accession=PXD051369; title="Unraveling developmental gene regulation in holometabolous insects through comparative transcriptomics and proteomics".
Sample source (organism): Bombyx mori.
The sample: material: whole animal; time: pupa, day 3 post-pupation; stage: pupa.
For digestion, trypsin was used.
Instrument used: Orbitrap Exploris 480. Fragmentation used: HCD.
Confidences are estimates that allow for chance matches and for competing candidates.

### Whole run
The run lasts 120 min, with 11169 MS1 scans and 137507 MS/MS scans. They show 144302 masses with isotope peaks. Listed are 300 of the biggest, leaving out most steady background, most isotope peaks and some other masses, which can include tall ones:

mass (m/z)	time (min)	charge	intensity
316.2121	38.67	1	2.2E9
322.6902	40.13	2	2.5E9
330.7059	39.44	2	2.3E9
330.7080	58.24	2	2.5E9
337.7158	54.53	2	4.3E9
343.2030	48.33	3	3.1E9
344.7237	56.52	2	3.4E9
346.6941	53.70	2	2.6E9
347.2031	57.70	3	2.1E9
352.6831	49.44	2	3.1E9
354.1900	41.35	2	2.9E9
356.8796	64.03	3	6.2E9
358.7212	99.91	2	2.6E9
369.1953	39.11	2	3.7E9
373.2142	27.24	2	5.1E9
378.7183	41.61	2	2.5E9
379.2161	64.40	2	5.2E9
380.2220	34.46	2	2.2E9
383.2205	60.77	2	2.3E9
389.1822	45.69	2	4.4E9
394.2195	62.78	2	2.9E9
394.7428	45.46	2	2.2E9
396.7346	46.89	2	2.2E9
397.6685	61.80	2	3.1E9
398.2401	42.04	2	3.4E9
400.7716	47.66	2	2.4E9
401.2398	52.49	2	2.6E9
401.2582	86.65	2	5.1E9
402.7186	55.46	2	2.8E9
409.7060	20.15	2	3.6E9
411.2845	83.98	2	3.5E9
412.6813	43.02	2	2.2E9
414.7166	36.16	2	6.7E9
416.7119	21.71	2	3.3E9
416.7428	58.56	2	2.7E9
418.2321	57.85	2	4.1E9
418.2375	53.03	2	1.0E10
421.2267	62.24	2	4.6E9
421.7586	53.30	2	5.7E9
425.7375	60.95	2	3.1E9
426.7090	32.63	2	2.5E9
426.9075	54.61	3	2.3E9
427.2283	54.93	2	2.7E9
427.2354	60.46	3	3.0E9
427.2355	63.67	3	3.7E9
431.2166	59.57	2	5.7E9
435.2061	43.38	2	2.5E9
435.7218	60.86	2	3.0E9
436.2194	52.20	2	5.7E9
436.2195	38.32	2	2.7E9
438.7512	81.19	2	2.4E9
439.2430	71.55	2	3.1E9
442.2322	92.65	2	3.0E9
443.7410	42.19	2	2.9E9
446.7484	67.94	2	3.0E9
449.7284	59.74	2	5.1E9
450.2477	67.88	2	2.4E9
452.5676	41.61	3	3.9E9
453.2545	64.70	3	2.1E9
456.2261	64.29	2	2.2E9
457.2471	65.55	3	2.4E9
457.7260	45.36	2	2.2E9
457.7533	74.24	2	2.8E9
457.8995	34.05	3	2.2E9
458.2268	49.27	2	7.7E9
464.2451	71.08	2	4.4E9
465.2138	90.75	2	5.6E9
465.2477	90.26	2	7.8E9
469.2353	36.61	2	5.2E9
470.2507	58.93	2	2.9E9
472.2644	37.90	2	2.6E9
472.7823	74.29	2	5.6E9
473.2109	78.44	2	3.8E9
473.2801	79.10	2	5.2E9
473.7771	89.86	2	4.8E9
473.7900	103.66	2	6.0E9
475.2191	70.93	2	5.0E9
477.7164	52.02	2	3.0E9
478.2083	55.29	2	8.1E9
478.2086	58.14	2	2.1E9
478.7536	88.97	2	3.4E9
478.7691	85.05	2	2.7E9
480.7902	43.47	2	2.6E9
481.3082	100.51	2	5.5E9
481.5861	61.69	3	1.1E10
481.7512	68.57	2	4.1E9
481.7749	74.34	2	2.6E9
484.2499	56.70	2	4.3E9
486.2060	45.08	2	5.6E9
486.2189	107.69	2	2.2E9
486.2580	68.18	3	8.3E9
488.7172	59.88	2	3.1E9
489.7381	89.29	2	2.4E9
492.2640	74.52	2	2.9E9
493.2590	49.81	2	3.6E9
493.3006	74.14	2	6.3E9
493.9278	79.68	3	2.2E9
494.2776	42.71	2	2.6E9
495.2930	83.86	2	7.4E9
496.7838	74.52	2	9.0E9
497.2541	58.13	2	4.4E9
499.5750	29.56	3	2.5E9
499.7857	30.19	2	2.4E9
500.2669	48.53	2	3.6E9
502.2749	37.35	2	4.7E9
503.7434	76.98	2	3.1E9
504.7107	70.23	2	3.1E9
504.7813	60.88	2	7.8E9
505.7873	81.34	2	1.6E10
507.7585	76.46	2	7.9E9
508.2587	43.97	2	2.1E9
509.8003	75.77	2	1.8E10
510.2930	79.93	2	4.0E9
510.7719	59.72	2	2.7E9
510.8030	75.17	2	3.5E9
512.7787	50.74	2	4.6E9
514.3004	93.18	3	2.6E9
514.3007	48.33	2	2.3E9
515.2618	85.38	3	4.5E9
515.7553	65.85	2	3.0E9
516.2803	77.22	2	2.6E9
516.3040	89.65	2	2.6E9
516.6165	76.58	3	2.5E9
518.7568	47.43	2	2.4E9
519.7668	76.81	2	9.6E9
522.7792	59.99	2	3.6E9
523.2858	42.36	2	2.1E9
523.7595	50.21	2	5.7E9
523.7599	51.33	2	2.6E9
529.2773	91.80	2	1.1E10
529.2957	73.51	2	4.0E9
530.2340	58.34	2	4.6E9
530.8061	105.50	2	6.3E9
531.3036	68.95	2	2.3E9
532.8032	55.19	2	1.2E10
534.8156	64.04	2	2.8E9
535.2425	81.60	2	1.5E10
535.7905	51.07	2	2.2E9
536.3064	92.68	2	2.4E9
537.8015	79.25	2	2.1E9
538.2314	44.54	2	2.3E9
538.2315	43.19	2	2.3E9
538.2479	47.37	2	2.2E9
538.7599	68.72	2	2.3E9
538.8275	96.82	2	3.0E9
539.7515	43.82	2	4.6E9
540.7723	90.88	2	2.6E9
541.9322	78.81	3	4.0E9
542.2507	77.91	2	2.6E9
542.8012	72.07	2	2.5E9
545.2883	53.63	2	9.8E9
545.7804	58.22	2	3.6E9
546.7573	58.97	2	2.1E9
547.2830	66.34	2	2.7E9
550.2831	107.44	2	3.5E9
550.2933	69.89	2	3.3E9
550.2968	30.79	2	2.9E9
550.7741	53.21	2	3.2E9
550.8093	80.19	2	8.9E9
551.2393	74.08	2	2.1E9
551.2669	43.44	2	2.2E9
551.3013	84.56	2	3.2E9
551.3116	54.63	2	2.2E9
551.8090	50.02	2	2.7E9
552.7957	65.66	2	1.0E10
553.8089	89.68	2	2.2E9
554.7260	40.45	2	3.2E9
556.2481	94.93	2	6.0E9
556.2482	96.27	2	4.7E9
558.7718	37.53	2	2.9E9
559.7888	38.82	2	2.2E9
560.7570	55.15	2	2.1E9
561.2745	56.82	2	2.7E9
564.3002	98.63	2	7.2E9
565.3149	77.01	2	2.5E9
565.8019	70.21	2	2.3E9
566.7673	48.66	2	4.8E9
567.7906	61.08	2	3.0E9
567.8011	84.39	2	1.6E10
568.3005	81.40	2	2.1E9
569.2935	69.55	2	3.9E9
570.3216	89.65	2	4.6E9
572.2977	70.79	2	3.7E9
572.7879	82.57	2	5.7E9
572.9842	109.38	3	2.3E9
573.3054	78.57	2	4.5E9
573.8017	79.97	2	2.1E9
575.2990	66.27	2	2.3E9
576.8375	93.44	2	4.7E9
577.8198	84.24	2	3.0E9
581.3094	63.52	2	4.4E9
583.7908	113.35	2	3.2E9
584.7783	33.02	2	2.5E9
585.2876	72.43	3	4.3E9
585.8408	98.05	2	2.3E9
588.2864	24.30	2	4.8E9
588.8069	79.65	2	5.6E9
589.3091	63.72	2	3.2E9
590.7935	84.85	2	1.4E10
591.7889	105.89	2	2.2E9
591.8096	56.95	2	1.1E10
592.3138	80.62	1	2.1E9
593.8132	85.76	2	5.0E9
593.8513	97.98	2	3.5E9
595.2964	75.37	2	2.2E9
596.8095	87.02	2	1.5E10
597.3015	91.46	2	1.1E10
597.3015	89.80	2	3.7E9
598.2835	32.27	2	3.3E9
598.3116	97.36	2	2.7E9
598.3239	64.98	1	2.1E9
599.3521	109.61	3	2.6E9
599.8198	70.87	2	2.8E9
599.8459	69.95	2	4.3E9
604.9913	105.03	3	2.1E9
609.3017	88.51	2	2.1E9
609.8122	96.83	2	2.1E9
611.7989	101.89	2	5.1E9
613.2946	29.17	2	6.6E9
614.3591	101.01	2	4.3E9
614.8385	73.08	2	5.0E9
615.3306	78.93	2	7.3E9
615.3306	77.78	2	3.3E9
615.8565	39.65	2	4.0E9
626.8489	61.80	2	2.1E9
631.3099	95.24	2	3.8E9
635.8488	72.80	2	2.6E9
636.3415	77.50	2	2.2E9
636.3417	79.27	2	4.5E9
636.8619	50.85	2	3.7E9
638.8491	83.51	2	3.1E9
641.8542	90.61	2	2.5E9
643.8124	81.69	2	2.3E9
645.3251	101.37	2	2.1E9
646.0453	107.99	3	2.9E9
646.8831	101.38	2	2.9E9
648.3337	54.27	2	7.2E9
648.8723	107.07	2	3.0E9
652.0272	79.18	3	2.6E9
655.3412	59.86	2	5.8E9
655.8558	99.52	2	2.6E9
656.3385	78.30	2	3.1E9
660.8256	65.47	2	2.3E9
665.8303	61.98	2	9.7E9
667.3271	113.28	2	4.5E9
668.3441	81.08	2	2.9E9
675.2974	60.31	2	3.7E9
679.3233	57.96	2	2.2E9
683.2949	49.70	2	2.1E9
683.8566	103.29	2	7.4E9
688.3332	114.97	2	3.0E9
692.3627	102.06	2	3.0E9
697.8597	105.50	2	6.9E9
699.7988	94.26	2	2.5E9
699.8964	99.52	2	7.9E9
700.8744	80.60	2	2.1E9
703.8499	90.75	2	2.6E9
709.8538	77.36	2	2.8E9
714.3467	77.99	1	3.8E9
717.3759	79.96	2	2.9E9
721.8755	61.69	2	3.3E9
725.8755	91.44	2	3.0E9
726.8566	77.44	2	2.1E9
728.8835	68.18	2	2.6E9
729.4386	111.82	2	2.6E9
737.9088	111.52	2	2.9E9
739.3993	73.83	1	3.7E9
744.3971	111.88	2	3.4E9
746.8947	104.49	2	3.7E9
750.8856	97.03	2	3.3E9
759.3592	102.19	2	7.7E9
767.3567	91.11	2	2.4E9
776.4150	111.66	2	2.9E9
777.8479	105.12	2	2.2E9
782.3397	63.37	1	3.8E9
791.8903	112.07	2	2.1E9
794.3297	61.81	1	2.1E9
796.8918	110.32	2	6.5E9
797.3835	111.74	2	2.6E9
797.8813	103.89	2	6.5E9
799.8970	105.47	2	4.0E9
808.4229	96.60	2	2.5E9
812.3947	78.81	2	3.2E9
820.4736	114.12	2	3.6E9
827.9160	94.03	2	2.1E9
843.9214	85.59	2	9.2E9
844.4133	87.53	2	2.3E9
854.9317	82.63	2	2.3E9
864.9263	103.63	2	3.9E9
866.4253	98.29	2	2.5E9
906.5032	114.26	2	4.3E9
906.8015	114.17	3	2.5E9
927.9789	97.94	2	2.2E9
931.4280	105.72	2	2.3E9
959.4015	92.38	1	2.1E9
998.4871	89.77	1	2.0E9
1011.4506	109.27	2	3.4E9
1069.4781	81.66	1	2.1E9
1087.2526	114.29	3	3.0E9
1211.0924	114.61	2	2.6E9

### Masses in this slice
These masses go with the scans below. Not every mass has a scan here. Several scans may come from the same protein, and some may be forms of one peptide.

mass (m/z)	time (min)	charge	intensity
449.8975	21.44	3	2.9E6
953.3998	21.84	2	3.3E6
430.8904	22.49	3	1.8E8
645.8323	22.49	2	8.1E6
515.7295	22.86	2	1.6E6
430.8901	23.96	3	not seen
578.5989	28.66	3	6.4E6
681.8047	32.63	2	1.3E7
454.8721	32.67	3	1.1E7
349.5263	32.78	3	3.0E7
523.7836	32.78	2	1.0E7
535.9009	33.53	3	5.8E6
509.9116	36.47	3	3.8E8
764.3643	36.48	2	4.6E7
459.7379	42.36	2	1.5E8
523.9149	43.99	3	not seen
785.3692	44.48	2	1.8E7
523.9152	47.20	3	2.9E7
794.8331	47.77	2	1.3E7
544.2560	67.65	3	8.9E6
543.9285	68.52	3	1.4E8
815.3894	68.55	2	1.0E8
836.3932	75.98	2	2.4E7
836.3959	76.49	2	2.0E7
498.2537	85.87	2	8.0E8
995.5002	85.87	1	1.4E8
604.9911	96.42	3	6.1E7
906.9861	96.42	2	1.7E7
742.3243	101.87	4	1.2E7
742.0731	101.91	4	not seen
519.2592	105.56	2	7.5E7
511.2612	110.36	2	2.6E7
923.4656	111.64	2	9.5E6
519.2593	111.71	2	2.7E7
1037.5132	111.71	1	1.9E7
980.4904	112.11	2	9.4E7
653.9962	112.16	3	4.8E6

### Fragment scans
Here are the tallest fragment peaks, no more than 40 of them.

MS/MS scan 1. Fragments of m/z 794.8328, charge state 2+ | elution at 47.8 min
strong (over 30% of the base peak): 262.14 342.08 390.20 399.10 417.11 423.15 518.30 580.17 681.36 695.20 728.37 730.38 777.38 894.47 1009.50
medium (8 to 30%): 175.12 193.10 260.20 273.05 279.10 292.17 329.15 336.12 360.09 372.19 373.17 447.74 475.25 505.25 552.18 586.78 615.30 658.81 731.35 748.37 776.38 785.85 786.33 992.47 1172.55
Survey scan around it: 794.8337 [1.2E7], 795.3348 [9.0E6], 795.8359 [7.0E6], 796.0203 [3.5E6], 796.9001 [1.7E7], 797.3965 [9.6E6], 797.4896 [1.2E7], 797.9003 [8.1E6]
ID: C(+39.99)ESGYDVNYKQDK - medium, 75%
Source protein: Cathepsin B (Q9BLI9), if the peptide is right
Assigned peaks: 399.10 (b4-18), 1009.50 (y8), 417.11 (b4), 894.47 (y7), 342.08 (b3-18), 518.30 (y4), 681.36 (y5), 423.15 (internal SGYD), 262.14 (y2), 390.20 (y3), 580.17 (b5), 695.20 (b6), 336.12 (internal GYD), 360.09 (b3), 373.17 (y3-17), 273.05 (b2), 372.19 (y3-18), 552.18 (a5), 992.47 (y8-17), 615.30 (y10^2), 658.81 (y11^2), 1172.55 (y9), 586.78 (y9^2), 329.15 (internal DVN), 505.25 (y8^2), 279.10 (internal YD), 292.17 (internal YK), 786.33 (parent-17^2), 447.74 (y7^2)

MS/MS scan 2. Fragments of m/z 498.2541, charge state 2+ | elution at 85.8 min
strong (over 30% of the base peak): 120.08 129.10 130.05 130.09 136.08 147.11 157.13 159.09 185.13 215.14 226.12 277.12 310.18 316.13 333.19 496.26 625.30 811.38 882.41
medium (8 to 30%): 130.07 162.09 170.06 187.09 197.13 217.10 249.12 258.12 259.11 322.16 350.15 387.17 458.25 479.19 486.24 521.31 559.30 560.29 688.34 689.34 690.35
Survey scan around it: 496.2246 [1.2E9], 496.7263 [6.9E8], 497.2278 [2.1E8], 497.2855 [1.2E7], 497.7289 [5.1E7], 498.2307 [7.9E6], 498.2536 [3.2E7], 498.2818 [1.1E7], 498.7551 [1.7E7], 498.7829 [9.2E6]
ID: LAWEYWK - high, 99%
Source protein: Cathepsin B (Q9BLI9)
Assigned peaks: 157.13 (a2), 159.09 (immonium W), 147.11 (y1), 333.19 (y2), 811.38 (y5), 136.08 (immonium Y), 496.26 (y3), 882.41 (y6), 316.13 (internal WE), 129.10 (y1-18), 625.30 (y4), 130.09 (y1-17), 185.13 (b2), 479.19 (internal WEY), 258.12 (internal AW), 387.17 (internal AWE), 350.15 (internal YW), 322.16 (internal YW-28)

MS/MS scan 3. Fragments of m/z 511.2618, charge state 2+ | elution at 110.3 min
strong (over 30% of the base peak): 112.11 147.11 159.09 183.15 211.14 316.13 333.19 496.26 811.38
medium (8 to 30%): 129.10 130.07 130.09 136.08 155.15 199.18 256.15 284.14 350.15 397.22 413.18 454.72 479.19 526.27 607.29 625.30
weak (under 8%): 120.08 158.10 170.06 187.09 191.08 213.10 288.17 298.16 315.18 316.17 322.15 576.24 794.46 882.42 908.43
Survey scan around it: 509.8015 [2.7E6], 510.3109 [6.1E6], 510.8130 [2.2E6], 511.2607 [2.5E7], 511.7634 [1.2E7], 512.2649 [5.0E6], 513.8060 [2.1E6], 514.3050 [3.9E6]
Compared with scan 2, this peptide measures about 26.02 Da heavier. Recurring here: scan 2's y1, y2, y3, y4, y5 and y6. Shifted by that mass: scan 2's b2 to 211.14.
ID: (+26.02)-LAWEYWK - fairly high, 85%
Source protein: Cathepsin B (Q9BLI9)
Assigned peaks: 183.15 (a2), 159.09 (immonium W), 112.11 (a1), 211.14 (b2), 333.19 (y2), 811.38 (y5), 316.13 (internal WE), 147.11 (y1), 496.26 (y3), 625.30 (y4), 479.19 (internal WEY), 130.09 (y1-17), 129.10 (y1-18), 526.27 (b4), 136.08 (immonium Y), 397.22 (b3), 350.15 (internal YW), 607.29 (y4-18), 322.15 (internal YW-28), 882.42 (y6), 316.17 (y2-17), 315.18 (y2-18)

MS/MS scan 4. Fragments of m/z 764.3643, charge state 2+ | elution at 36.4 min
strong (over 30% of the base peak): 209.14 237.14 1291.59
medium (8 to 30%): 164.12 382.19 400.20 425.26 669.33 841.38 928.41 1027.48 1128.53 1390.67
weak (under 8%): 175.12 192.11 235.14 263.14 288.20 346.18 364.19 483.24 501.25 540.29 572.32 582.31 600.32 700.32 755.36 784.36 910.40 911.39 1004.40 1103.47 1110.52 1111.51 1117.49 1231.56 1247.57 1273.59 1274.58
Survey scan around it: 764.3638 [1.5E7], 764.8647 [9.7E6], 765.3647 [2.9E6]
ID: HVYTVSGDEDHIR - high, 99%
Source protein: Cathepsin B (Q9BLI9)
Assigned peaks: 209.14 (a2), 1291.59 (y11), 237.14 (b2), 928.41 (y8), 425.26 (y3), 1128.53 (y10), 382.19 (b3-18), 1390.67 (y12), 1027.48 (y9), 669.33 (y5), 841.38 (y7), 400.20 (b3), 1274.58 (y11-17), 1273.59 (y11-18), 175.12 (y1), 483.24 (b4-18), 501.25 (b4), 582.31 (b5-18), 755.36 (parent-18^2), 540.29 (y4), 600.32 (b5), 1103.47 (b10), 1110.52 (y10-18), 235.14 (internal VY-28), 288.20 (y2), 1111.51 (y10-17), 911.39 (y8-17), 346.18 (internal VYT-18), 784.36 (y6), 572.32 (a5), 910.40 (y8-18), 364.19 (internal VYT), 263.14 (internal VY)

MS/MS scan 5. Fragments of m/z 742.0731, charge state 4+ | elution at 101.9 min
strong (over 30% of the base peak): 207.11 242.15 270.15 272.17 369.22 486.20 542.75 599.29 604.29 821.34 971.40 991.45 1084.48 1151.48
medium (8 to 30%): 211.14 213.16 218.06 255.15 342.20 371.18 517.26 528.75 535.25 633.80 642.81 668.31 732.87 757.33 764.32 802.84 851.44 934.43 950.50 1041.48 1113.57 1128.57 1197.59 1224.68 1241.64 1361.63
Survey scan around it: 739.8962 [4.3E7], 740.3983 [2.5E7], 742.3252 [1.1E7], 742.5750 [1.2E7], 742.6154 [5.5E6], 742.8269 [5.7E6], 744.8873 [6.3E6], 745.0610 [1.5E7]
ID: HFHFSAEDLLSC(+57.02)C(+57.02)PIC(+57.02)GLGC(+57.02)SGGMPR - high, 99%
Source protein: Cathepsin B (Q9BLI9)
Assigned peaks: 486.20 (b8^2), 821.34 (y8), 1151.48 (y11), 542.75 (b9^2), 991.45 (y10), 971.40 (b8), 604.29 (y6), 1084.48 (b9), 599.29 (b10^2), 272.17 (y2), 517.26 (y5), 764.32 (y7), 642.81 (b11^2), 633.80 (b11-18^2), 255.15 (y2-17), 802.84 (b13^2), 934.43 (y9), 371.18 (internal C(+57.02)PI), 342.20 (internal DLL), 218.06 (internal C(+57.02)G), 211.14 (internal PI)

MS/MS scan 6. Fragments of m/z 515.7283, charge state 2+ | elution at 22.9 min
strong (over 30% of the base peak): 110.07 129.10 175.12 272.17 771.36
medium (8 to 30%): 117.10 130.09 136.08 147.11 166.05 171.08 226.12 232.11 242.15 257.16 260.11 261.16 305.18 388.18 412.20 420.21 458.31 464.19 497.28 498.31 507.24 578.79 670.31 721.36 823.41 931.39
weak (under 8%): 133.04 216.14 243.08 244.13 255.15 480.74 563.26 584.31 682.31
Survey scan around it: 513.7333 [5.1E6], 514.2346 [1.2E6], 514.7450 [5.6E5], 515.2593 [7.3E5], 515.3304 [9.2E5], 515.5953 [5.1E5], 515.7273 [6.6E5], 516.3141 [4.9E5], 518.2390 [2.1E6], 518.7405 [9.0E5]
ID: VC(+57.02)TYSN(+0.98)GTK - high, 99%
Source protein: Cathepsin B (Q9BLI9)
Assigned peaks: 129.10 (y1-18), 771.36 (y7), 147.11 (y1), 507.24 (y5), 305.18 (y3), 130.09 (y1-17), 420.21 (y4), 136.08 (immonium Y), 670.31 (y6), 931.39 (y8), 232.11 (a2), 260.11 (b2), 133.04 (immonium C(cam))

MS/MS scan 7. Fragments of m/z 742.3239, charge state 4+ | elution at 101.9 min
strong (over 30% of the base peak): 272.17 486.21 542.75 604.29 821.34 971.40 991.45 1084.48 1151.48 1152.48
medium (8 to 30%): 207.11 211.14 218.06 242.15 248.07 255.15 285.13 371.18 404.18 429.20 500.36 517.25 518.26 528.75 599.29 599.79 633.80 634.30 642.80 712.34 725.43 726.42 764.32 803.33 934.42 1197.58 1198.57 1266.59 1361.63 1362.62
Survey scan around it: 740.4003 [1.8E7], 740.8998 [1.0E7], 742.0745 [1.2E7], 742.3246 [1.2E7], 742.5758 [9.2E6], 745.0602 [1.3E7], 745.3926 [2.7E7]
ID: HFHFSAEDLLSC(+57.02)C(+57.02)PIC(+57.02)GLGC(+57.02)SGGMPR with an M+1 precursor - high, 99%
Source protein: Cathepsin B (Q9BLI9)
Assigned peaks: 486.21 (b8^2), 821.34 (y8), 542.75 (b9^2), 1152.48 (y11 isotope), 1151.48 (y11), 991.45 (y10), 604.29 (y6), 971.40 (b8), 272.17 (y2), 1084.48 (b9), 517.25 (y5), 599.79 (b10^2 isotope), 764.32 (y7), 599.29 (b10^2), 1198.57 (b10 isotope), 255.15 (y2-17), 1197.58 (b10), 803.33 (y8-18), 634.30 (b11-18^2 isotope), 371.18 (internal C(+57.02)PI), 218.06 (internal C(+57.02)G), 642.80 (b11^2), 1266.59 (b11-18), 285.13 (b2), 934.42 (y9), 429.20 (internal AEDL), 211.14 (internal PI), 633.80 (b11-18^2), 248.07 (internal SC(+57.02)), 404.18 (b3-18)

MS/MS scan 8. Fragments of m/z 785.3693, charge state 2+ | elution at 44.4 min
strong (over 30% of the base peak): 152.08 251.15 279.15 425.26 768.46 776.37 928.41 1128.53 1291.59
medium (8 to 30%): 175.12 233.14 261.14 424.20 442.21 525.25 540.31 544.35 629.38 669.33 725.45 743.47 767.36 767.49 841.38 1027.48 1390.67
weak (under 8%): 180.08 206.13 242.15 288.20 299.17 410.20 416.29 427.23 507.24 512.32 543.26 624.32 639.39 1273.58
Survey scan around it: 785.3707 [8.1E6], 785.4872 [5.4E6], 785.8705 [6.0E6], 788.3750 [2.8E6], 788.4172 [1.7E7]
Relative to scan 4, the neutral mass is about 42.01 Da heavier. The peaks in common include that scan's y3, y5, y7, y8, y9, y10, y11 and y12. Moved by the same mass: scan 4's b2 to 279.15, b3 to 442.21, b4 to 543.26.
ID: (+42.01)-HVYTVSGDEDHIR - medium, 80%
Source protein: Cathepsin B (Q9BLI9), if the peptide is right
Assigned peaks: 1291.59 (y11), 251.15 (a2), 279.15 (b2), 152.08 (a1), 776.37 (parent-18^2), 928.41 (y8), 425.26 (y3), 1128.53 (y10), 424.20 (b3-18), 1390.67 (y12), 1027.48 (y9), 669.33 (y5), 841.38 (y7), 175.12 (y1), 525.25 (b4-18), 261.14 (b2-18), 442.21 (b3), 1273.58 (y11-18), 180.08 (b1), 624.32 (b5-18), 543.26 (b4), 288.20 (y2)

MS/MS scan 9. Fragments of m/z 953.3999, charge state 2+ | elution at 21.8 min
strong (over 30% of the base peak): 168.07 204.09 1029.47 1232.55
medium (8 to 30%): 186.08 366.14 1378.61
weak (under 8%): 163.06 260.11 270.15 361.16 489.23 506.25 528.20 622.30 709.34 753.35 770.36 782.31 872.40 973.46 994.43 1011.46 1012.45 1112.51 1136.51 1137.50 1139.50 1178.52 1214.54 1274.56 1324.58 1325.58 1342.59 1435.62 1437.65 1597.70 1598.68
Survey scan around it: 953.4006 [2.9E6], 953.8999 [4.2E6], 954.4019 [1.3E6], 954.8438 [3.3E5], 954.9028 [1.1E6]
ID: VC(+57.02)TYSN(+876.32)GTK - fairly high, 90%
Source protein: Cathepsin B (Q9BLI9)
Assigned peaks: 1232.55 (Y1), 204.09 (HexNAc oxonium), 168.07 (HexNAc-2H2O oxonium), 1029.47 (Y0), 186.08 (HexNAc-H2O oxonium), 366.14 (HexHexNAc oxonium), 1378.61 (Y1+Fuc), 260.11 (b2), 1435.62 (Y2), 1597.70 (Y3), 361.16 (b3), 528.20 (Hex2HexNAc oxonium), 489.23 (y5-17), 506.25 (y5), 753.35 (y7-17), 770.36 (y7), 782.31 (b7)

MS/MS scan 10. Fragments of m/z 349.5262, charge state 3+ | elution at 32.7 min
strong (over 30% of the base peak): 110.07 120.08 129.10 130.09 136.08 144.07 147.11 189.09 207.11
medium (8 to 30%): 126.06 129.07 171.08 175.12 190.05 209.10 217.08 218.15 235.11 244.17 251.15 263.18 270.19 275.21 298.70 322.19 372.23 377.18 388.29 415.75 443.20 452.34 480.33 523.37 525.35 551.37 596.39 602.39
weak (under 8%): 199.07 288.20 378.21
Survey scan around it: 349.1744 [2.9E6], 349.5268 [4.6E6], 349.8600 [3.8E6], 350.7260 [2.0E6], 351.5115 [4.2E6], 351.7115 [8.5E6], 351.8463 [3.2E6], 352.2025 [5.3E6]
ID: DTSFAHLKK - high, 99%
Source protein: Cathepsin B (Q9BLI9)
Assigned peaks: 129.10 (y1-18), 147.11 (y1), 207.11 (internal SF-28), 120.08 (immonium F), 130.09 (y1-17), 110.07 (immonium H), 189.09 (a2), 596.39 (y5), 415.75 (y7^2), 372.23 (y6^2), 322.19 (internal AHL), 209.10 (internal AH), 235.11 (internal SF), 525.35 (y4), 298.70 (y5^2), 251.15 (internal HL), 388.29 (y3), 275.21 (y2), 263.18 (y4^2), 443.20 (internal SFAH), 217.08 (b2), 199.07 (b2-18)

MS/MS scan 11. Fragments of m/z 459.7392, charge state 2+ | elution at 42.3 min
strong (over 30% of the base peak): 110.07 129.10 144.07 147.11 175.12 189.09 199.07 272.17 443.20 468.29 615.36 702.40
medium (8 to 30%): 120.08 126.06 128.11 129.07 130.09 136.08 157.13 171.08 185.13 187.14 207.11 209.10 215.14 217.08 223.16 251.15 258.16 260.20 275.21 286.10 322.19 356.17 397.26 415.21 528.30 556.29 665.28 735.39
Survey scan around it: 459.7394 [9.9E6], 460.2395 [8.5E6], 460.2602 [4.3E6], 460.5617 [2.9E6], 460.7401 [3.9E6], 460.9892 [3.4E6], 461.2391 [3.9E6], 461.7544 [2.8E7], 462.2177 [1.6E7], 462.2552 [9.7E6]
Against scan 10, the neutral mass is about 128.09 Da lighter. The peaks in common include that scan's b2 and y1. Moved by the same mass: scan 10's y3 to 260.20 (y2 here), y4 to 397.26 (y3 here), y5 to 468.29 (y4 here).
ID: DTSFAHLK - high, 99%
Source protein: Cathepsin B (Q9BLI9)
Assigned peaks: 189.09 (a2), 702.40 (y6), 129.10 (y1-18), 110.07 (immonium H), 147.11 (y1), 615.36 (y5), 468.29 (y4), 199.07 (b2-18), 120.08 (immonium F), 397.26 (y3), 130.09 (y1-17), 217.08 (b2), 260.20 (y2), 356.17 (internal FAH), 209.10 (internal AH), 286.10 (b3-18), 251.15 (internal HL), 322.19 (internal AHL), 223.16 (internal HL-28)

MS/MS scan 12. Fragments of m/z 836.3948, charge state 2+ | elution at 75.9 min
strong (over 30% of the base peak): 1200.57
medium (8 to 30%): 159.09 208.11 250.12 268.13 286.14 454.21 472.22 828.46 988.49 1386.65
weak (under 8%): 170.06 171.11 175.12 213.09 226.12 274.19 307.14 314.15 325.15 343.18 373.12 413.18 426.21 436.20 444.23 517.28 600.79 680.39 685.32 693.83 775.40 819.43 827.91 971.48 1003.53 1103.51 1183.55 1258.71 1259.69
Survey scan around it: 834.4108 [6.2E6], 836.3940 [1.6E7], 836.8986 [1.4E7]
ID: (+42.01)-DKWPDC(+57.02)PTLNEVR - medium, 80%; DK(+42.01)WPDC(+57.02)PTLNEVR - very low, 5%
These differ only in where the modification sits.
Source protein: Cathepsin B (Q9BLI9)
Assigned peaks for the leading candidate: 1200.57 (y10), 988.49 (y8), 472.22 (b3), 828.46 (y7), 268.13 (b2-18), 286.14 (b2), 454.21 (b3-18), 1386.65 (y11), 159.09 (immonium W), 1103.51 (y9), 444.23 (a3), 600.79 (y10^2), 274.19 (y2), 693.83 (y11^2), 175.12 (y1), 373.12 (internal PDC(+57.02)), 1183.55 (y10-17), 517.28 (y4), 685.32 (y11-17^2), 213.09 (internal PD)

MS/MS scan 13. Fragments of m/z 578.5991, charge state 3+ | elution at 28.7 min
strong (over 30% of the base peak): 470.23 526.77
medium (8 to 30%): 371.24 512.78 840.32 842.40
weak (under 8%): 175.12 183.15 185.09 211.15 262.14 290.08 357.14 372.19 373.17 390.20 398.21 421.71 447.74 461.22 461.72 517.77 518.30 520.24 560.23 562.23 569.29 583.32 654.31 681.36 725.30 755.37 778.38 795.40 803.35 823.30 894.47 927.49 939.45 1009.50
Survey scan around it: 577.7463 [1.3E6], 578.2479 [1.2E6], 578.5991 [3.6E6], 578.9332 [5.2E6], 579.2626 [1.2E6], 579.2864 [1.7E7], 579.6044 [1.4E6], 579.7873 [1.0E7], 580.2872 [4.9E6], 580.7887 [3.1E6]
ID: KC(+57.02)ESGYDVNYKQDK - high, 99%
Source protein: Cathepsin B (Q9BLI9)
Assigned peaks: 840.32 (b7), 795.40 (y6), 681.36 (y5), 562.23 (b5), 518.30 (y4), 778.38 (y6-17), 390.20 (y3), 725.30 (b6), 1009.50 (y8), 447.74 (y7^2), 372.19 (y3-18), 262.14 (y2), 398.21 (y6^2), 373.17 (y3-17), 894.47 (y7), 823.30 (b7-17), 803.35 (y13^2)

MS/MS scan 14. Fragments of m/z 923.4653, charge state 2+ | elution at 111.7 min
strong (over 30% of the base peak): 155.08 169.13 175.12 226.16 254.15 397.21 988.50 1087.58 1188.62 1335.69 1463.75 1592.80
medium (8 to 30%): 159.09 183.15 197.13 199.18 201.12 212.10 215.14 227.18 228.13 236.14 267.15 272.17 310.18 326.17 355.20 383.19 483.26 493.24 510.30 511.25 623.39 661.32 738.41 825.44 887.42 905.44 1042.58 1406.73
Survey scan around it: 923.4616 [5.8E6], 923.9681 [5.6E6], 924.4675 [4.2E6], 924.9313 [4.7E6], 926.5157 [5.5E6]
ID: GPVEGAFTVYSDLLSYK - high, 99%
Source protein: Cathepsin B (Q9BLI9)
Assigned peaks: 155.08 (b2), 988.50 (y8), 1335.69 (y11), 1188.62 (y10), 254.15 (b3), 1463.75 (y13), 169.13 (internal PV-28), 1592.80 (y14), 226.16 (a3), 1087.58 (y9), 397.21 (y3), 825.44 (y7), 383.19 (b4), 510.30 (y4), 623.39 (y5), 197.13 (internal PV), 1406.73 (y12), 310.18 (y2), 511.25 (b6), 326.17 (internal PVE), 483.26 (a6), 227.18 (internal LL), 201.12 (internal TV), 236.14 (b3-18), 355.20 (a4), 738.41 (y6), 199.18 (internal LL-28), 493.24 (b6-18)

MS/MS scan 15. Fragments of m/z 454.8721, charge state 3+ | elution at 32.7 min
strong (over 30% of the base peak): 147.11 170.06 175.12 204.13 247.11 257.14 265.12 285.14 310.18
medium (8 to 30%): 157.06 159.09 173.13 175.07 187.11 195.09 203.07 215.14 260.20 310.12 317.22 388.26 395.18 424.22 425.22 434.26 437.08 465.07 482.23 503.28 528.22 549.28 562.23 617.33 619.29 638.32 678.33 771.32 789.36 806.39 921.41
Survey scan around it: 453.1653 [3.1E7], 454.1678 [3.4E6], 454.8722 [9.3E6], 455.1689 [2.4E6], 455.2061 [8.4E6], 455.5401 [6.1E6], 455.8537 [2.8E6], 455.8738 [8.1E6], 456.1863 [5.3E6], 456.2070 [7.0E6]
Compared with scan 13, this peptide measures about 371.18 Da lighter. Shared peaks include that scan's b5. Shifted by that mass: that scan's y4 to 147.11 (y1 here), y5 to 310.18 (y2 here), y6 to 424.22 (y3 here), y8 to 638.32 (y5 here).
ID: KC(+57.02)ESGYDVNYK - high, 98%
Source protein: Cathepsin B (Q9BLI9)
Assigned peaks: 147.11 (y1), 310.18 (y2), 562.23 (b5), 638.32 (y5), 424.22 (y3)

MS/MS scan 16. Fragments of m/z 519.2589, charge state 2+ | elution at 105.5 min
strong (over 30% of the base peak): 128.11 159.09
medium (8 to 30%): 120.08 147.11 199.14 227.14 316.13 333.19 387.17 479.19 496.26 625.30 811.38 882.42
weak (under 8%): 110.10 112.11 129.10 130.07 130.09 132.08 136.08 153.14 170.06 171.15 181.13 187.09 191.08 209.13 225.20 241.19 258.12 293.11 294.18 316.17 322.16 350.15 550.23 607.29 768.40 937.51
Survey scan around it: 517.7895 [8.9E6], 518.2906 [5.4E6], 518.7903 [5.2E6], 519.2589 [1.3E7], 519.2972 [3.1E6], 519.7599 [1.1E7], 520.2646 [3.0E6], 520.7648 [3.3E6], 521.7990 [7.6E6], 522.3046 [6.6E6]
Relative to scan 2, this peptide measures about 42.01 Da heavier. The peaks in common include scan 2's y1, y2, y3, y4, y5 and y6. Moved by the same mass: scan 2's b2 to 227.14.
ID: (+42.01)-LAWEYWK - fairly high, 90%
Source protein: Cathepsin B (Q9BLI9)
Assigned peaks: 128.11 (a1), 159.09 (immonium W), 199.14 (a2), 333.19 (y2), 811.38 (y5), 496.26 (y3), 316.13 (internal WE), 147.11 (y1), 625.30 (y4), 479.19 (internal WEY), 882.42 (y6), 227.14 (b2), 387.17 (internal AWE), 130.09 (y1-17), 258.12 (internal AW), 322.16 (internal YW-28), 136.08 (immonium Y), 350.15 (internal YW), 209.13 (b2-18), 607.29 (y4-18), 550.23 (internal AWEY), 316.17 (y2-17), 293.11 (internal EY)

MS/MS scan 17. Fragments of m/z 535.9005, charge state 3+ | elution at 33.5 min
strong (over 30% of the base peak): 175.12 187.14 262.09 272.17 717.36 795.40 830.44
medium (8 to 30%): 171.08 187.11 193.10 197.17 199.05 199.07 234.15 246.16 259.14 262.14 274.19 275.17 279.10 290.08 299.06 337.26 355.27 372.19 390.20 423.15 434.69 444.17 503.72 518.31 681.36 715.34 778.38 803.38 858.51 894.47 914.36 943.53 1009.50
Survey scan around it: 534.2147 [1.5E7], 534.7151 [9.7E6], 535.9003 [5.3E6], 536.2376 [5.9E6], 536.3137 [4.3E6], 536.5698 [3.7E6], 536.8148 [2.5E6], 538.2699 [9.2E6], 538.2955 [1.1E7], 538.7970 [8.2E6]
Compared with scan 13, the neutral mass is about 128.10 Da lighter. Shared peaks include that scan's y2, y3, y5, y6, y7 and y8.
ID: C(+57.02)ESGYDVNYKQDK - high, 99%
Source protein: Cathepsin B (Q9BLI9)
Assigned peaks: 262.09 (a2), 795.40 (y6), 681.36 (y5), 290.08 (b2), 1009.50 (y8), 423.15 (internal SGYD), 262.14 (y2), 390.20 (y3), 778.38 (y6-17), 894.47 (y7), 372.19 (y3-18)

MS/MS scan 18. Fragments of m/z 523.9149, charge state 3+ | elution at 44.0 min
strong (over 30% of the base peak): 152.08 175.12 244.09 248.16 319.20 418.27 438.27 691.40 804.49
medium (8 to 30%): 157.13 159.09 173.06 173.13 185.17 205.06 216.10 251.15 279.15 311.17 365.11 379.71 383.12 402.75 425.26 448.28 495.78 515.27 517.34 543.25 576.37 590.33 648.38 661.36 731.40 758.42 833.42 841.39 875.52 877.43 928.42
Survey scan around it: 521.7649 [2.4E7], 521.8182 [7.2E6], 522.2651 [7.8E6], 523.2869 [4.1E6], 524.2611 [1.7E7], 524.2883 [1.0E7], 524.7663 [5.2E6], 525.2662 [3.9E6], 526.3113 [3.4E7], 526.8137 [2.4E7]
Compared with scan 4, the neutral mass is about 42.01 Da heavier. Shared peaks include scan 4's y1, y3, y7 and y8. Shifted by that mass: scan 4's b2 to 279.15, b4 to 543.25.
ID: (+42.01)-HVYTVSGDEDHIR - medium, 75%
Source protein: Cathepsin B (Q9BLI9), if the peptide is right
Assigned peaks: 175.12 (y1), 152.08 (a1), 928.42 (y8), 251.15 (a2), 425.26 (y3), 279.15 (b2), 841.39 (y7), 543.25 (b4)

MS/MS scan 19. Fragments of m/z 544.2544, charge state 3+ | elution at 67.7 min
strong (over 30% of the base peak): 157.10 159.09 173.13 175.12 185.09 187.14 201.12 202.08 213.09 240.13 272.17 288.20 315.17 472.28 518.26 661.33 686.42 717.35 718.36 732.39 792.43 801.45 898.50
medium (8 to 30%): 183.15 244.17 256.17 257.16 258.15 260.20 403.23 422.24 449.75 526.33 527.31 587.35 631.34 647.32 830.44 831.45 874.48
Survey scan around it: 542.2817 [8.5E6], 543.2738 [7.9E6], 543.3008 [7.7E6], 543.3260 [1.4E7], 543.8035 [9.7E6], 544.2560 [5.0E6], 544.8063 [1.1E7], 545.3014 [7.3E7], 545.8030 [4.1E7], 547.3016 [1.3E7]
ID: DKWPDC(+57.02)PTLN(+0.98)EVR - fairly high, 85%
Source protein: Cathepsin B (Q9BLI9)
Assigned peaks: 175.12 (y1), 732.39 (y6), 518.26 (y4), 159.09 (immonium W), 403.23 (y3), 631.34 (y5), 257.16 (y2-17)

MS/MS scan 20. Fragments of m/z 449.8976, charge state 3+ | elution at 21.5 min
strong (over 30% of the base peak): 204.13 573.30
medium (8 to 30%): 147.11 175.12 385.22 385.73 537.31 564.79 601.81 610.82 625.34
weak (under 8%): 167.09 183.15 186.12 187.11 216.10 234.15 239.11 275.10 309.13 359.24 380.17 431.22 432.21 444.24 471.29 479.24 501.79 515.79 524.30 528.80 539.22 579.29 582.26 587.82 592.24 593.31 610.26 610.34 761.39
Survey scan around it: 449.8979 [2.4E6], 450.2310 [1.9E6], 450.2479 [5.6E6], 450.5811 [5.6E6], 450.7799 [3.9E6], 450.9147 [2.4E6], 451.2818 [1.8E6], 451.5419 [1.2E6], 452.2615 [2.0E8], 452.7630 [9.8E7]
ID: HTQGDALGGHAVK(+57.02) - very low, 25%; HTQGDALGGH(+57.02)AVK - very low, 15%
These differ only in where the modification sits.
Source protein: Cathepsin B (Q9BLI9), if the peptide is right
Assigned peaks for the leading candidate: 204.13 (y1), 625.34 (y6), 186.12 (y1-18), 539.22 (b5), 187.11 (y1-17), 239.11 (b2), 610.26 (b6), 582.26 (a6)

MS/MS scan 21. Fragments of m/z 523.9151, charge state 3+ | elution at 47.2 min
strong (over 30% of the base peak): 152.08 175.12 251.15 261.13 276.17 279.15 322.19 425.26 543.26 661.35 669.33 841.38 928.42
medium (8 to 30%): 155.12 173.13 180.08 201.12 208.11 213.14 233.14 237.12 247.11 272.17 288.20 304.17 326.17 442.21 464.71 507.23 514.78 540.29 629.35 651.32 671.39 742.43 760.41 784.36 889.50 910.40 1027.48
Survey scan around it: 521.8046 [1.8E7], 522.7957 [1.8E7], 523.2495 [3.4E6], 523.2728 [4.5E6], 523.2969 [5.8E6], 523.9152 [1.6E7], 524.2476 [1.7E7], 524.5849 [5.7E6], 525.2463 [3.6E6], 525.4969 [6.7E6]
Relative to scan 4, the neutral mass is about 42.01 Da heavier. The peaks in common include that scan's y2, y3, y4, y5, y6, y7, y8 and y9. Shifted by that mass: that scan's b2 to 279.15, b3 to 442.21, b4 to 543.26.
ID: (+42.01)-HVYTVSGDEDHIR - fairly high, 90%
Source protein: Cathepsin B (Q9BLI9)
Assigned peaks: 152.08 (a1), 928.42 (y8), 175.12 (y1), 279.15 (b2), 425.26 (y3), 251.15 (a2), 841.38 (y7), 261.13 (b2-18), 543.26 (b4), 669.33 (y5), 540.29 (y4), 173.13 (internal TV-28), 201.12 (internal TV), 442.21 (b3), 288.20 (y2), 784.36 (y6), 464.71 (y8^2), 180.08 (b1), 1027.48 (y9), 213.14 (y3^2), 326.17 (y5-18^2), 651.32 (y5-18), 910.40 (y8-18)

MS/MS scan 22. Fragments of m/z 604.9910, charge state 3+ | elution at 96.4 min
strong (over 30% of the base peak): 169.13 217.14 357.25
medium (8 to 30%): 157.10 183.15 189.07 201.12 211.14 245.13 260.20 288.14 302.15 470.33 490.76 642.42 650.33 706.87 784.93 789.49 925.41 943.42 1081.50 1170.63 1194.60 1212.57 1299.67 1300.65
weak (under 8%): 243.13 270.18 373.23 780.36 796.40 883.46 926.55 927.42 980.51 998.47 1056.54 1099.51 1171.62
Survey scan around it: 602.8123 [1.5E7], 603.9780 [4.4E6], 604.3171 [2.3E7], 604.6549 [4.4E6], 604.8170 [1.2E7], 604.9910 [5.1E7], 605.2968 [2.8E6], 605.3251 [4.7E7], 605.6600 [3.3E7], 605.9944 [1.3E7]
ID: IMGVIEDEHFATLPIK - high, 99%
Source protein: Cathepsin B (Q9BLI9)
Assigned peaks: 217.14 (a2), 357.25 (y3), 183.15 (internal LP-28), 245.13 (b2), 189.07 (internal MG), 1299.67 (y11), 789.49 (y7), 302.15 (b3), 288.14 (internal MGV), 642.42 (y6), 706.87 (y12^2), 1170.63 (y10), 784.93 (y14^2), 650.33 (y11^2), 260.20 (y2), 211.14 (internal LP), 157.10 (internal GV), 470.33 (y4), 926.55 (y8), 243.13 (internal IE), 270.18 (internal GVI)

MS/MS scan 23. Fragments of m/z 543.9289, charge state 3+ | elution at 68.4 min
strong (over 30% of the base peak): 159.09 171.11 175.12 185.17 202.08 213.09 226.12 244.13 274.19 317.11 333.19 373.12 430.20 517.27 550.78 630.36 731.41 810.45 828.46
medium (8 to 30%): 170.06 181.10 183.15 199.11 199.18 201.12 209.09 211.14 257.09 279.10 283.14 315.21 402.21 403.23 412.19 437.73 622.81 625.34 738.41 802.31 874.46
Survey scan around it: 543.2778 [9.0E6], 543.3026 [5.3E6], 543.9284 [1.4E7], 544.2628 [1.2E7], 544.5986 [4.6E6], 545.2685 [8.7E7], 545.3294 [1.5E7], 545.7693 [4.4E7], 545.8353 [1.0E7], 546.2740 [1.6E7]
Compared with scan 19, the neutral mass is about 0.98 Da lighter. The peaks in common include that scan's y1 and y3. Shifted by that mass: scan 19's y4 to 517.27, y5 to 630.36, y6 to 731.41.
ID: DKWPDC(+57.02)PTLNEVR - high, 99%
Source protein: Cathepsin B (Q9BLI9)
Assigned peaks: 517.27 (y4), 630.36 (y5), 828.46 (y7), 175.12 (y1), 159.09 (immonium W), 274.19 (y2), 731.41 (y6), 226.12 (b2-18), 810.45 (y7-18), 244.13 (b2), 373.12 (internal PDC(+57.02)), 213.09 (internal PD), 171.11 (internal PT-28), 199.11 (internal PT), 181.10 (internal PT-18), 403.23 (y3)

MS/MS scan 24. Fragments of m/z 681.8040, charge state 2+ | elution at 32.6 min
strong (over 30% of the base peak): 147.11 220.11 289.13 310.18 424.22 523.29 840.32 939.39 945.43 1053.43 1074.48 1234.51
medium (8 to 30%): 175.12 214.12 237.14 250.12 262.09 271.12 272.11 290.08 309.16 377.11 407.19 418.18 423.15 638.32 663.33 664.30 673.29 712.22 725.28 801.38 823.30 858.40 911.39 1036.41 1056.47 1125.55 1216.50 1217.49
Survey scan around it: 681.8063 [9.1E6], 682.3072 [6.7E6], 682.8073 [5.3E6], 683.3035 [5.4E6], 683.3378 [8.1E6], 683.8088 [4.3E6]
Same neutral mass as scan 15, at another charge and at about the same time. Shared peaks include that scan's y1, y2, y3 and y5.
ID: KC(+57.02)ESGYDVNYK - high, 99%
Source protein: Cathepsin B (Q9BLI9)
Assigned peaks: 1234.51 (y10), 147.11 (y1), 310.18 (y2), 840.32 (b7), 1074.48 (y9), 424.22 (y3), 945.43 (y8), 523.29 (y4), 1053.43 (b9), 939.39 (b8), 289.13 (b2), 673.29 (parent-17^2), 858.40 (y7), 272.11 (b2-17), 407.19 (y3-17), 290.08 (internal C(+57.02)E), 638.32 (y5), 1217.49 (y10-17), 1056.47 (y9-18), 1216.50 (b10), 418.18 (b3), 271.12 (b2-18), 423.15 (internal SGYD), 823.30 (b7-17), 262.09 (internal C(+57.02)E-28), 1036.41 (b9-17), 214.12 (internal VN), 911.39 (a8), 801.38 (y6), 377.11 (internal C(+57.02)ES)

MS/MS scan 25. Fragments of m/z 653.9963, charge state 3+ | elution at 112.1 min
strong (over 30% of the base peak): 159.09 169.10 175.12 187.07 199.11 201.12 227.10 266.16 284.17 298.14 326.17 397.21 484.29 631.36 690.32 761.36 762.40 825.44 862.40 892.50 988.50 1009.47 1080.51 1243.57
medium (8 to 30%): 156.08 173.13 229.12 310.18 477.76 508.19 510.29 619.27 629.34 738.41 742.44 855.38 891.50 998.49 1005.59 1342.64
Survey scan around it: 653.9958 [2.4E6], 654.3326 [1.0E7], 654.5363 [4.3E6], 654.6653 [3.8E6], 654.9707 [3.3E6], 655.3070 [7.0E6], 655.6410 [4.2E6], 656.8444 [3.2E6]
Compared with scan 14, the neutral mass is about 114.05 Da heavier. The peaks in common include that scan's y2, y3, y4, y6, y7 and y8.
ID: NGPVEGAFTVYSDLLSYK - fairly high, 90%
Source protein: Cathepsin B (Q9BLI9)
Assigned peaks: 988.50 (y8), 825.44 (y7), 397.21 (y3), 326.17 (internal PVE), 199.11 (y3^2), 510.29 (y4), 310.18 (y2), 738.41 (y6)

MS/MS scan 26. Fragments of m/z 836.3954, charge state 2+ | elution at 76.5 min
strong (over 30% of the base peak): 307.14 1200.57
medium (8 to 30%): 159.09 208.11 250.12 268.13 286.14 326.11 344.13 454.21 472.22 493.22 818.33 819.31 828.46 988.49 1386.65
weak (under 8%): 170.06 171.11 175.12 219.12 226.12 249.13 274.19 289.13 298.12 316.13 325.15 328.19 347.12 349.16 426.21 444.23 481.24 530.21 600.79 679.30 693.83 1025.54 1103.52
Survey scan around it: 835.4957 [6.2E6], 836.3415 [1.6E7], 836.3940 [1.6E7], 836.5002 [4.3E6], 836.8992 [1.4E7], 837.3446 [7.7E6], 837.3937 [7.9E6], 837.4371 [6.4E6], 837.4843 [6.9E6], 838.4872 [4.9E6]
Relative to scan 23, the neutral mass is about 42.01 Da heavier. Recurring here: scan 23's y1, y2 and y7. Moved by the same mass: scan 23's b2 to 286.14.
ID: (+42.01)-DKWPDC(+57.02)PTLNEVR - medium, 80%
Source protein: Cathepsin B (Q9BLI9), if the peptide is right
Assigned peaks: 1200.57 (y10), 988.49 (y8), 159.09 (immonium W), 472.22 (b3), 268.13 (b2-18), 828.46 (y7), 286.14 (b2), 1386.65 (y11), 454.21 (b3-18), 1103.52 (y9), 175.12 (y1), 600.79 (y10^2), 444.23 (a3), 274.19 (y2), 693.83 (y11^2)

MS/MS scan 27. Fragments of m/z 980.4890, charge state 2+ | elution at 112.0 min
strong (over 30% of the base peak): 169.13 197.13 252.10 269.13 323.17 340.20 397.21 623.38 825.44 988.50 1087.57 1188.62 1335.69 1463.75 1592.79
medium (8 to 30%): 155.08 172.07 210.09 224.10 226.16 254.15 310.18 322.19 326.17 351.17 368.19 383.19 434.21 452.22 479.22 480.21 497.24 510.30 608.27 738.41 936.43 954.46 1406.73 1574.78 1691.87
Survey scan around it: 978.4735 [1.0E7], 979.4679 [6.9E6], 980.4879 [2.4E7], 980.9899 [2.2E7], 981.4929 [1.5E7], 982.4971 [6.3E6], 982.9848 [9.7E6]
The same neutral mass as scan 25, at another charge and at about the same time. Recurring here: that scan's y2, y3, y4, y6, y7 and y8.
ID: NGPVEGAFTVYSDLLSYK - high, 99%
Source protein: Cathepsin B (Q9BLI9)
Assigned peaks: 1463.75 (y13), 169.13 (internal PV-28), 1335.69 (y11), 1188.62 (y10), 988.50 (y8), 1592.79 (y14), 269.13 (b3), 397.21 (y3), 252.10 (b3-17), 825.44 (y7), 1087.57 (y9), 340.20 (a4), 197.13 (internal PV), 623.38 (y5), 326.17 (internal PVE), 510.30 (y4), 1406.73 (y12), 351.17 (b4-17), 310.18 (y2), 155.08 (internal GP), 738.41 (y6), 368.19 (b4), 383.19 (internal GPVE), 254.15 (internal GPV), 608.27 (b7-17), 1574.78 (y14-18), 480.21 (b5-17), 479.22 (b5-18), 172.07 (b2), 497.24 (b5), 954.46 (b10-18), 1691.87 (y15)

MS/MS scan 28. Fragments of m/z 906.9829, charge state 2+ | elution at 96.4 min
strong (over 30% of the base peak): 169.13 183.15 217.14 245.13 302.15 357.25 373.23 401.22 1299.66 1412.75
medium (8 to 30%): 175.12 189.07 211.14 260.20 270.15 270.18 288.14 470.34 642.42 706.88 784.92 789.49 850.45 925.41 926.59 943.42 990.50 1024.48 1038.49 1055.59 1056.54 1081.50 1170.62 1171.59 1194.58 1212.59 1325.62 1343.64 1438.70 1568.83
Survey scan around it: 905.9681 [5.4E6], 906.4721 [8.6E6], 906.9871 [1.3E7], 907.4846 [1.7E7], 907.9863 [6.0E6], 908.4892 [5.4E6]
Same neutral mass as scan 22, at another charge and at about the same time. Recurring here: scan 22's y3, y4, y6, y7, y10, y11, y12^2 and y14^2.
ID: IMGVIEDEHFATLPIK - high, 99%
Source protein: Cathepsin B (Q9BLI9)
Assigned peaks: 302.15 (b3), 357.25 (y3), 217.14 (a2), 373.23 (a4), 1299.66 (y11), 245.13 (b2), 1412.75 (y12), 401.22 (b4), 183.15 (internal LP-28), 211.14 (internal LP), 1170.62 (y10), 288.14 (internal MGV), 1568.83 (y14), 789.49 (y7), 1325.62 (b12-18), 706.88 (y12^2), 784.92 (y14^2), 850.45 (y15^2), 642.42 (y6), 1343.64 (b12), 270.18 (internal GVI), 1055.59 (y9), 260.20 (y2), 1438.70 (b13-18), 470.34 (y4), 1024.48 (b9), 189.07 (internal MG)

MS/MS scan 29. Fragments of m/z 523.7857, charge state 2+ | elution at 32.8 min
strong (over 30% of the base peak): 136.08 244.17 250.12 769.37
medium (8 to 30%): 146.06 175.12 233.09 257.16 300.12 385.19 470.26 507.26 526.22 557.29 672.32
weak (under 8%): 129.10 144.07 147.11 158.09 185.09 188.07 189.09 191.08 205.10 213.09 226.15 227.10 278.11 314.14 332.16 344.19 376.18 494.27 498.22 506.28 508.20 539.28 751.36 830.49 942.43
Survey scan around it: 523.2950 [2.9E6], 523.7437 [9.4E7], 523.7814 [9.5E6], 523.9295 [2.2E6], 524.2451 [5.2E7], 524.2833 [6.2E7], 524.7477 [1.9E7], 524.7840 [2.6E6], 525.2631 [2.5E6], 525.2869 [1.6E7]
ID: DTSFAHLKK - medium, 65%
Source protein: Cathepsin B (Q9BLI9), if the peptide is right
Assigned peaks: 129.10 (y1-18), 147.11 (y1), 189.09 (a2), 830.49 (y7)
Another precursor seems to contribute: NYPDSPEPK [z=2] - 244.17 (y2), 278.11 (b2), 470.26 (y4), 557.29 (y5), 672.32 (y6), 769.37 (y7)

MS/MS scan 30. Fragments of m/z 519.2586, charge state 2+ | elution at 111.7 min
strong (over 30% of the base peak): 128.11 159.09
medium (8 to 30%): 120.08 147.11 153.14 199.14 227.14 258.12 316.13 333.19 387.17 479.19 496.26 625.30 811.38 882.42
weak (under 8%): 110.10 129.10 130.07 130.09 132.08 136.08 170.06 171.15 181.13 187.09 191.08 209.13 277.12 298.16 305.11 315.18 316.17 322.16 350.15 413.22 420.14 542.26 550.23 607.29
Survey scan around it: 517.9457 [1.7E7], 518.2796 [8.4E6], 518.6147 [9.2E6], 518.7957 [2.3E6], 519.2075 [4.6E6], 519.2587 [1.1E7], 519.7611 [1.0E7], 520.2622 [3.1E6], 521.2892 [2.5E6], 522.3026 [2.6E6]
Same precursor as scan 16, but 6 min later. Recurring here: scan 16's b2, y1, y2, y3, y4, y5 and y6.
ID: (+42.01)-LAWEYWK - fairly high, 85%
Source protein: Cathepsin B (Q9BLI9)
Assigned peaks: 128.11 (a1), 159.09 (immonium W), 199.14 (a2), 333.19 (y2), 811.38 (y5), 496.26 (y3), 316.13 (internal WE), 625.30 (y4), 227.14 (b2), 882.42 (y6), 147.11 (y1), 479.19 (internal WEY), 387.17 (internal AWE), 258.12 (internal AW), 130.09 (y1-17), 350.15 (internal YW), 209.13 (b2-18), 322.16 (internal YW-28), 607.29 (y4-18), 136.08 (immonium Y), 316.17 (y2-17), 413.22 (b3), 315.18 (y2-18), 542.26 (b4), 550.23 (internal AWEY)

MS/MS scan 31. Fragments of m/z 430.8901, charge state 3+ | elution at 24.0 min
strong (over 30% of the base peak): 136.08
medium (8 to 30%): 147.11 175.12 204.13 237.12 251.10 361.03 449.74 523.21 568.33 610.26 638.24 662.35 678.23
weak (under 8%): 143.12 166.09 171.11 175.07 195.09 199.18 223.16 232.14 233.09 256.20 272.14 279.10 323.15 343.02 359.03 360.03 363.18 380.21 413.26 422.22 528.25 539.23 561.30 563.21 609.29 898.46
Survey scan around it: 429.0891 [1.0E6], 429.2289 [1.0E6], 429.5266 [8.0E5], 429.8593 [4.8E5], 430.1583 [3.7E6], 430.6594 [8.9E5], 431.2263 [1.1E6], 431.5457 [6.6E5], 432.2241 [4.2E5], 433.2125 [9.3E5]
ID: HTQGDALGGHAVK - fairly high, 90%
Source protein: Cathepsin B (Q9BLI9)
Assigned peaks: 147.11 (y1), 568.33 (y6), 610.26 (b6), 539.23 (b5)

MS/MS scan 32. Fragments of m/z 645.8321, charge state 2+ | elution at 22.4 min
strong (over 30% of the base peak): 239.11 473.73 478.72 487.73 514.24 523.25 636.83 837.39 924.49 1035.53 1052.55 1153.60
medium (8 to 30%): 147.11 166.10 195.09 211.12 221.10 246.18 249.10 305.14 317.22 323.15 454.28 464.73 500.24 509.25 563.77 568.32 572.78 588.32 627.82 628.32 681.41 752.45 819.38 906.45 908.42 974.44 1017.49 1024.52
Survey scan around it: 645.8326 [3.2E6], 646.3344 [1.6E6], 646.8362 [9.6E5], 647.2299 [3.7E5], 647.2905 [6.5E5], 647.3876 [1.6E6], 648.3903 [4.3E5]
ID: HTQGDALGGHAVK - high, 99%
Source protein: Cathepsin B (Q9BLI9)
Assigned peaks: 636.83 (parent-18^2), 239.11 (b2), 487.73 (b10^2), 523.25 (b11^2), 1153.60 (y12), 478.72 (b10-18^2), 514.24 (b11-18^2), 924.49 (y10), 1052.55 (y11), 1035.53 (y11-17), 837.39 (b9), 195.09 (internal GH), 147.11 (y1), 568.32 (y6), 211.12 (a2), 752.45 (y8), 317.22 (y3), 572.78 (b12^2), 221.10 (b2-18), 246.18 (y2), 563.77 (b12-18^2), 819.38 (b9-18), 323.15 (internal GGHA), 974.44 (b10), 681.41 (y7), 454.28 (y4)

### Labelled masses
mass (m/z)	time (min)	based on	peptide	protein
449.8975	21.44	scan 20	HTQGDALGGHAVK(+57.02) (only a guess)	Cathepsin B (Q9BLI9), if the peptide is right
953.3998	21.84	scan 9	VC(+57.02)TYSN(+876.32)GTK	Cathepsin B (Q9BLI9)
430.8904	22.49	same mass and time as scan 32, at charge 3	HTQGDALGGHAVK	Cathepsin B (Q9BLI9)
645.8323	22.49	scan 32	HTQGDALGGHAVK	Cathepsin B (Q9BLI9)
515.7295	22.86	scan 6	VC(+57.02)TYSN(+0.98)GTK	Cathepsin B (Q9BLI9)
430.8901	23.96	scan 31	HTQGDALGGHAVK	Cathepsin B (Q9BLI9)
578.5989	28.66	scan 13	KC(+57.02)ESGYDVNYKQDK	Cathepsin B (Q9BLI9)
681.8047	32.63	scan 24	KC(+57.02)ESGYDVNYK	Cathepsin B (Q9BLI9)
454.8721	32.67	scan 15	KC(+57.02)ESGYDVNYK	Cathepsin B (Q9BLI9)
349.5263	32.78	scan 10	DTSFAHLKK	Cathepsin B (Q9BLI9)
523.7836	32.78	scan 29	DTSFAHLKK (uncertain)	Cathepsin B (Q9BLI9), if the peptide is right
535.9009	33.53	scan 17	C(+57.02)ESGYDVNYKQDK	Cathepsin B (Q9BLI9)
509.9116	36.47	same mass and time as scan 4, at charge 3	HVYTVSGDEDHIR	Cathepsin B (Q9BLI9)
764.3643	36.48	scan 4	HVYTVSGDEDHIR	Cathepsin B (Q9BLI9)
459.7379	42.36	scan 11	DTSFAHLK	Cathepsin B (Q9BLI9)
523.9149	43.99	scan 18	(+42.01)-HVYTVSGDEDHIR (uncertain)	Cathepsin B (Q9BLI9), if the peptide is right
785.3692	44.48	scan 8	(+42.01)-HVYTVSGDEDHIR (uncertain)	Cathepsin B (Q9BLI9), if the peptide is right
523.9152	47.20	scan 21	(+42.01)-HVYTVSGDEDHIR	Cathepsin B (Q9BLI9)
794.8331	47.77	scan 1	C(+39.99)ESGYDVNYKQDK (uncertain)	Cathepsin B (Q9BLI9), if the peptide is right
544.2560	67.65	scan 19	DKWPDC(+57.02)PTLN(+0.98)EVR	Cathepsin B (Q9BLI9)
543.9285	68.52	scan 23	DKWPDC(+57.02)PTLNEVR	Cathepsin B (Q9BLI9)
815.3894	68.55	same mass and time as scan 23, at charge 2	DKWPDC(+57.02)PTLNEVR	Cathepsin B (Q9BLI9)
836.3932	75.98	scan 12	(+42.01)-DKWPDC(+57.02)PTLNEVR (site uncertain)	Cathepsin B (Q9BLI9)
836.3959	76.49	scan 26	(+42.01)-DKWPDC(+57.02)PTLNEVR (uncertain)	Cathepsin B (Q9BLI9), if the peptide is right
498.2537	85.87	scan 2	LAWEYWK	Cathepsin B (Q9BLI9)
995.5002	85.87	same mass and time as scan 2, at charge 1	LAWEYWK	Cathepsin B (Q9BLI9)
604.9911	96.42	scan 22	IMGVIEDEHFATLPIK	Cathepsin B (Q9BLI9)
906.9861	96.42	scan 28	IMGVIEDEHFATLPIK	Cathepsin B (Q9BLI9)
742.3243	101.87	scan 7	HFHFSAEDLLSC(+57.02)C(+57.02)PIC(+57.02)GLGC(+57.02)SGGMPR with an M+1 precursor	Cathepsin B (Q9BLI9)
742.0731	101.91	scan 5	HFHFSAEDLLSC(+57.02)C(+57.02)PIC(+57.02)GLGC(+57.02)SGGMPR	Cathepsin B (Q9BLI9)
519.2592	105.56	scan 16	(+42.01)-LAWEYWK	Cathepsin B (Q9BLI9)
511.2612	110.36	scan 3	(+26.02)-LAWEYWK	Cathepsin B (Q9BLI9)
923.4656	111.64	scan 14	GPVEGAFTVYSDLLSYK	Cathepsin B (Q9BLI9)
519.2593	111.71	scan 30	(+42.01)-LAWEYWK	Cathepsin B (Q9BLI9)
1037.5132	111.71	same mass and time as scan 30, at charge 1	(+42.01)-LAWEYWK	Cathepsin B (Q9BLI9)
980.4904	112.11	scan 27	NGPVEGAFTVYSDLLSYK	Cathepsin B (Q9BLI9)
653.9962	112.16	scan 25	NGPVEGAFTVYSDLLSYK	Cathepsin B (Q9BLI9)

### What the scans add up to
- Scans 2, 3, 4, 5, 6, 7, 9, 10, 11, 12, 13, 14, 15, 16, 17, 19, 21, 22, 23, 24, 25, 27, 28, 30, 31 and 32: 14 peptides of Cathepsin B (Q9BLI9). These scans cover residues 49-73, 91-103, 124-165, 212-225, 230-242, 248-265 and 271-283 of its 337 residues. Scans 1, 8, 18, 20, 26 and 29 may belong here too.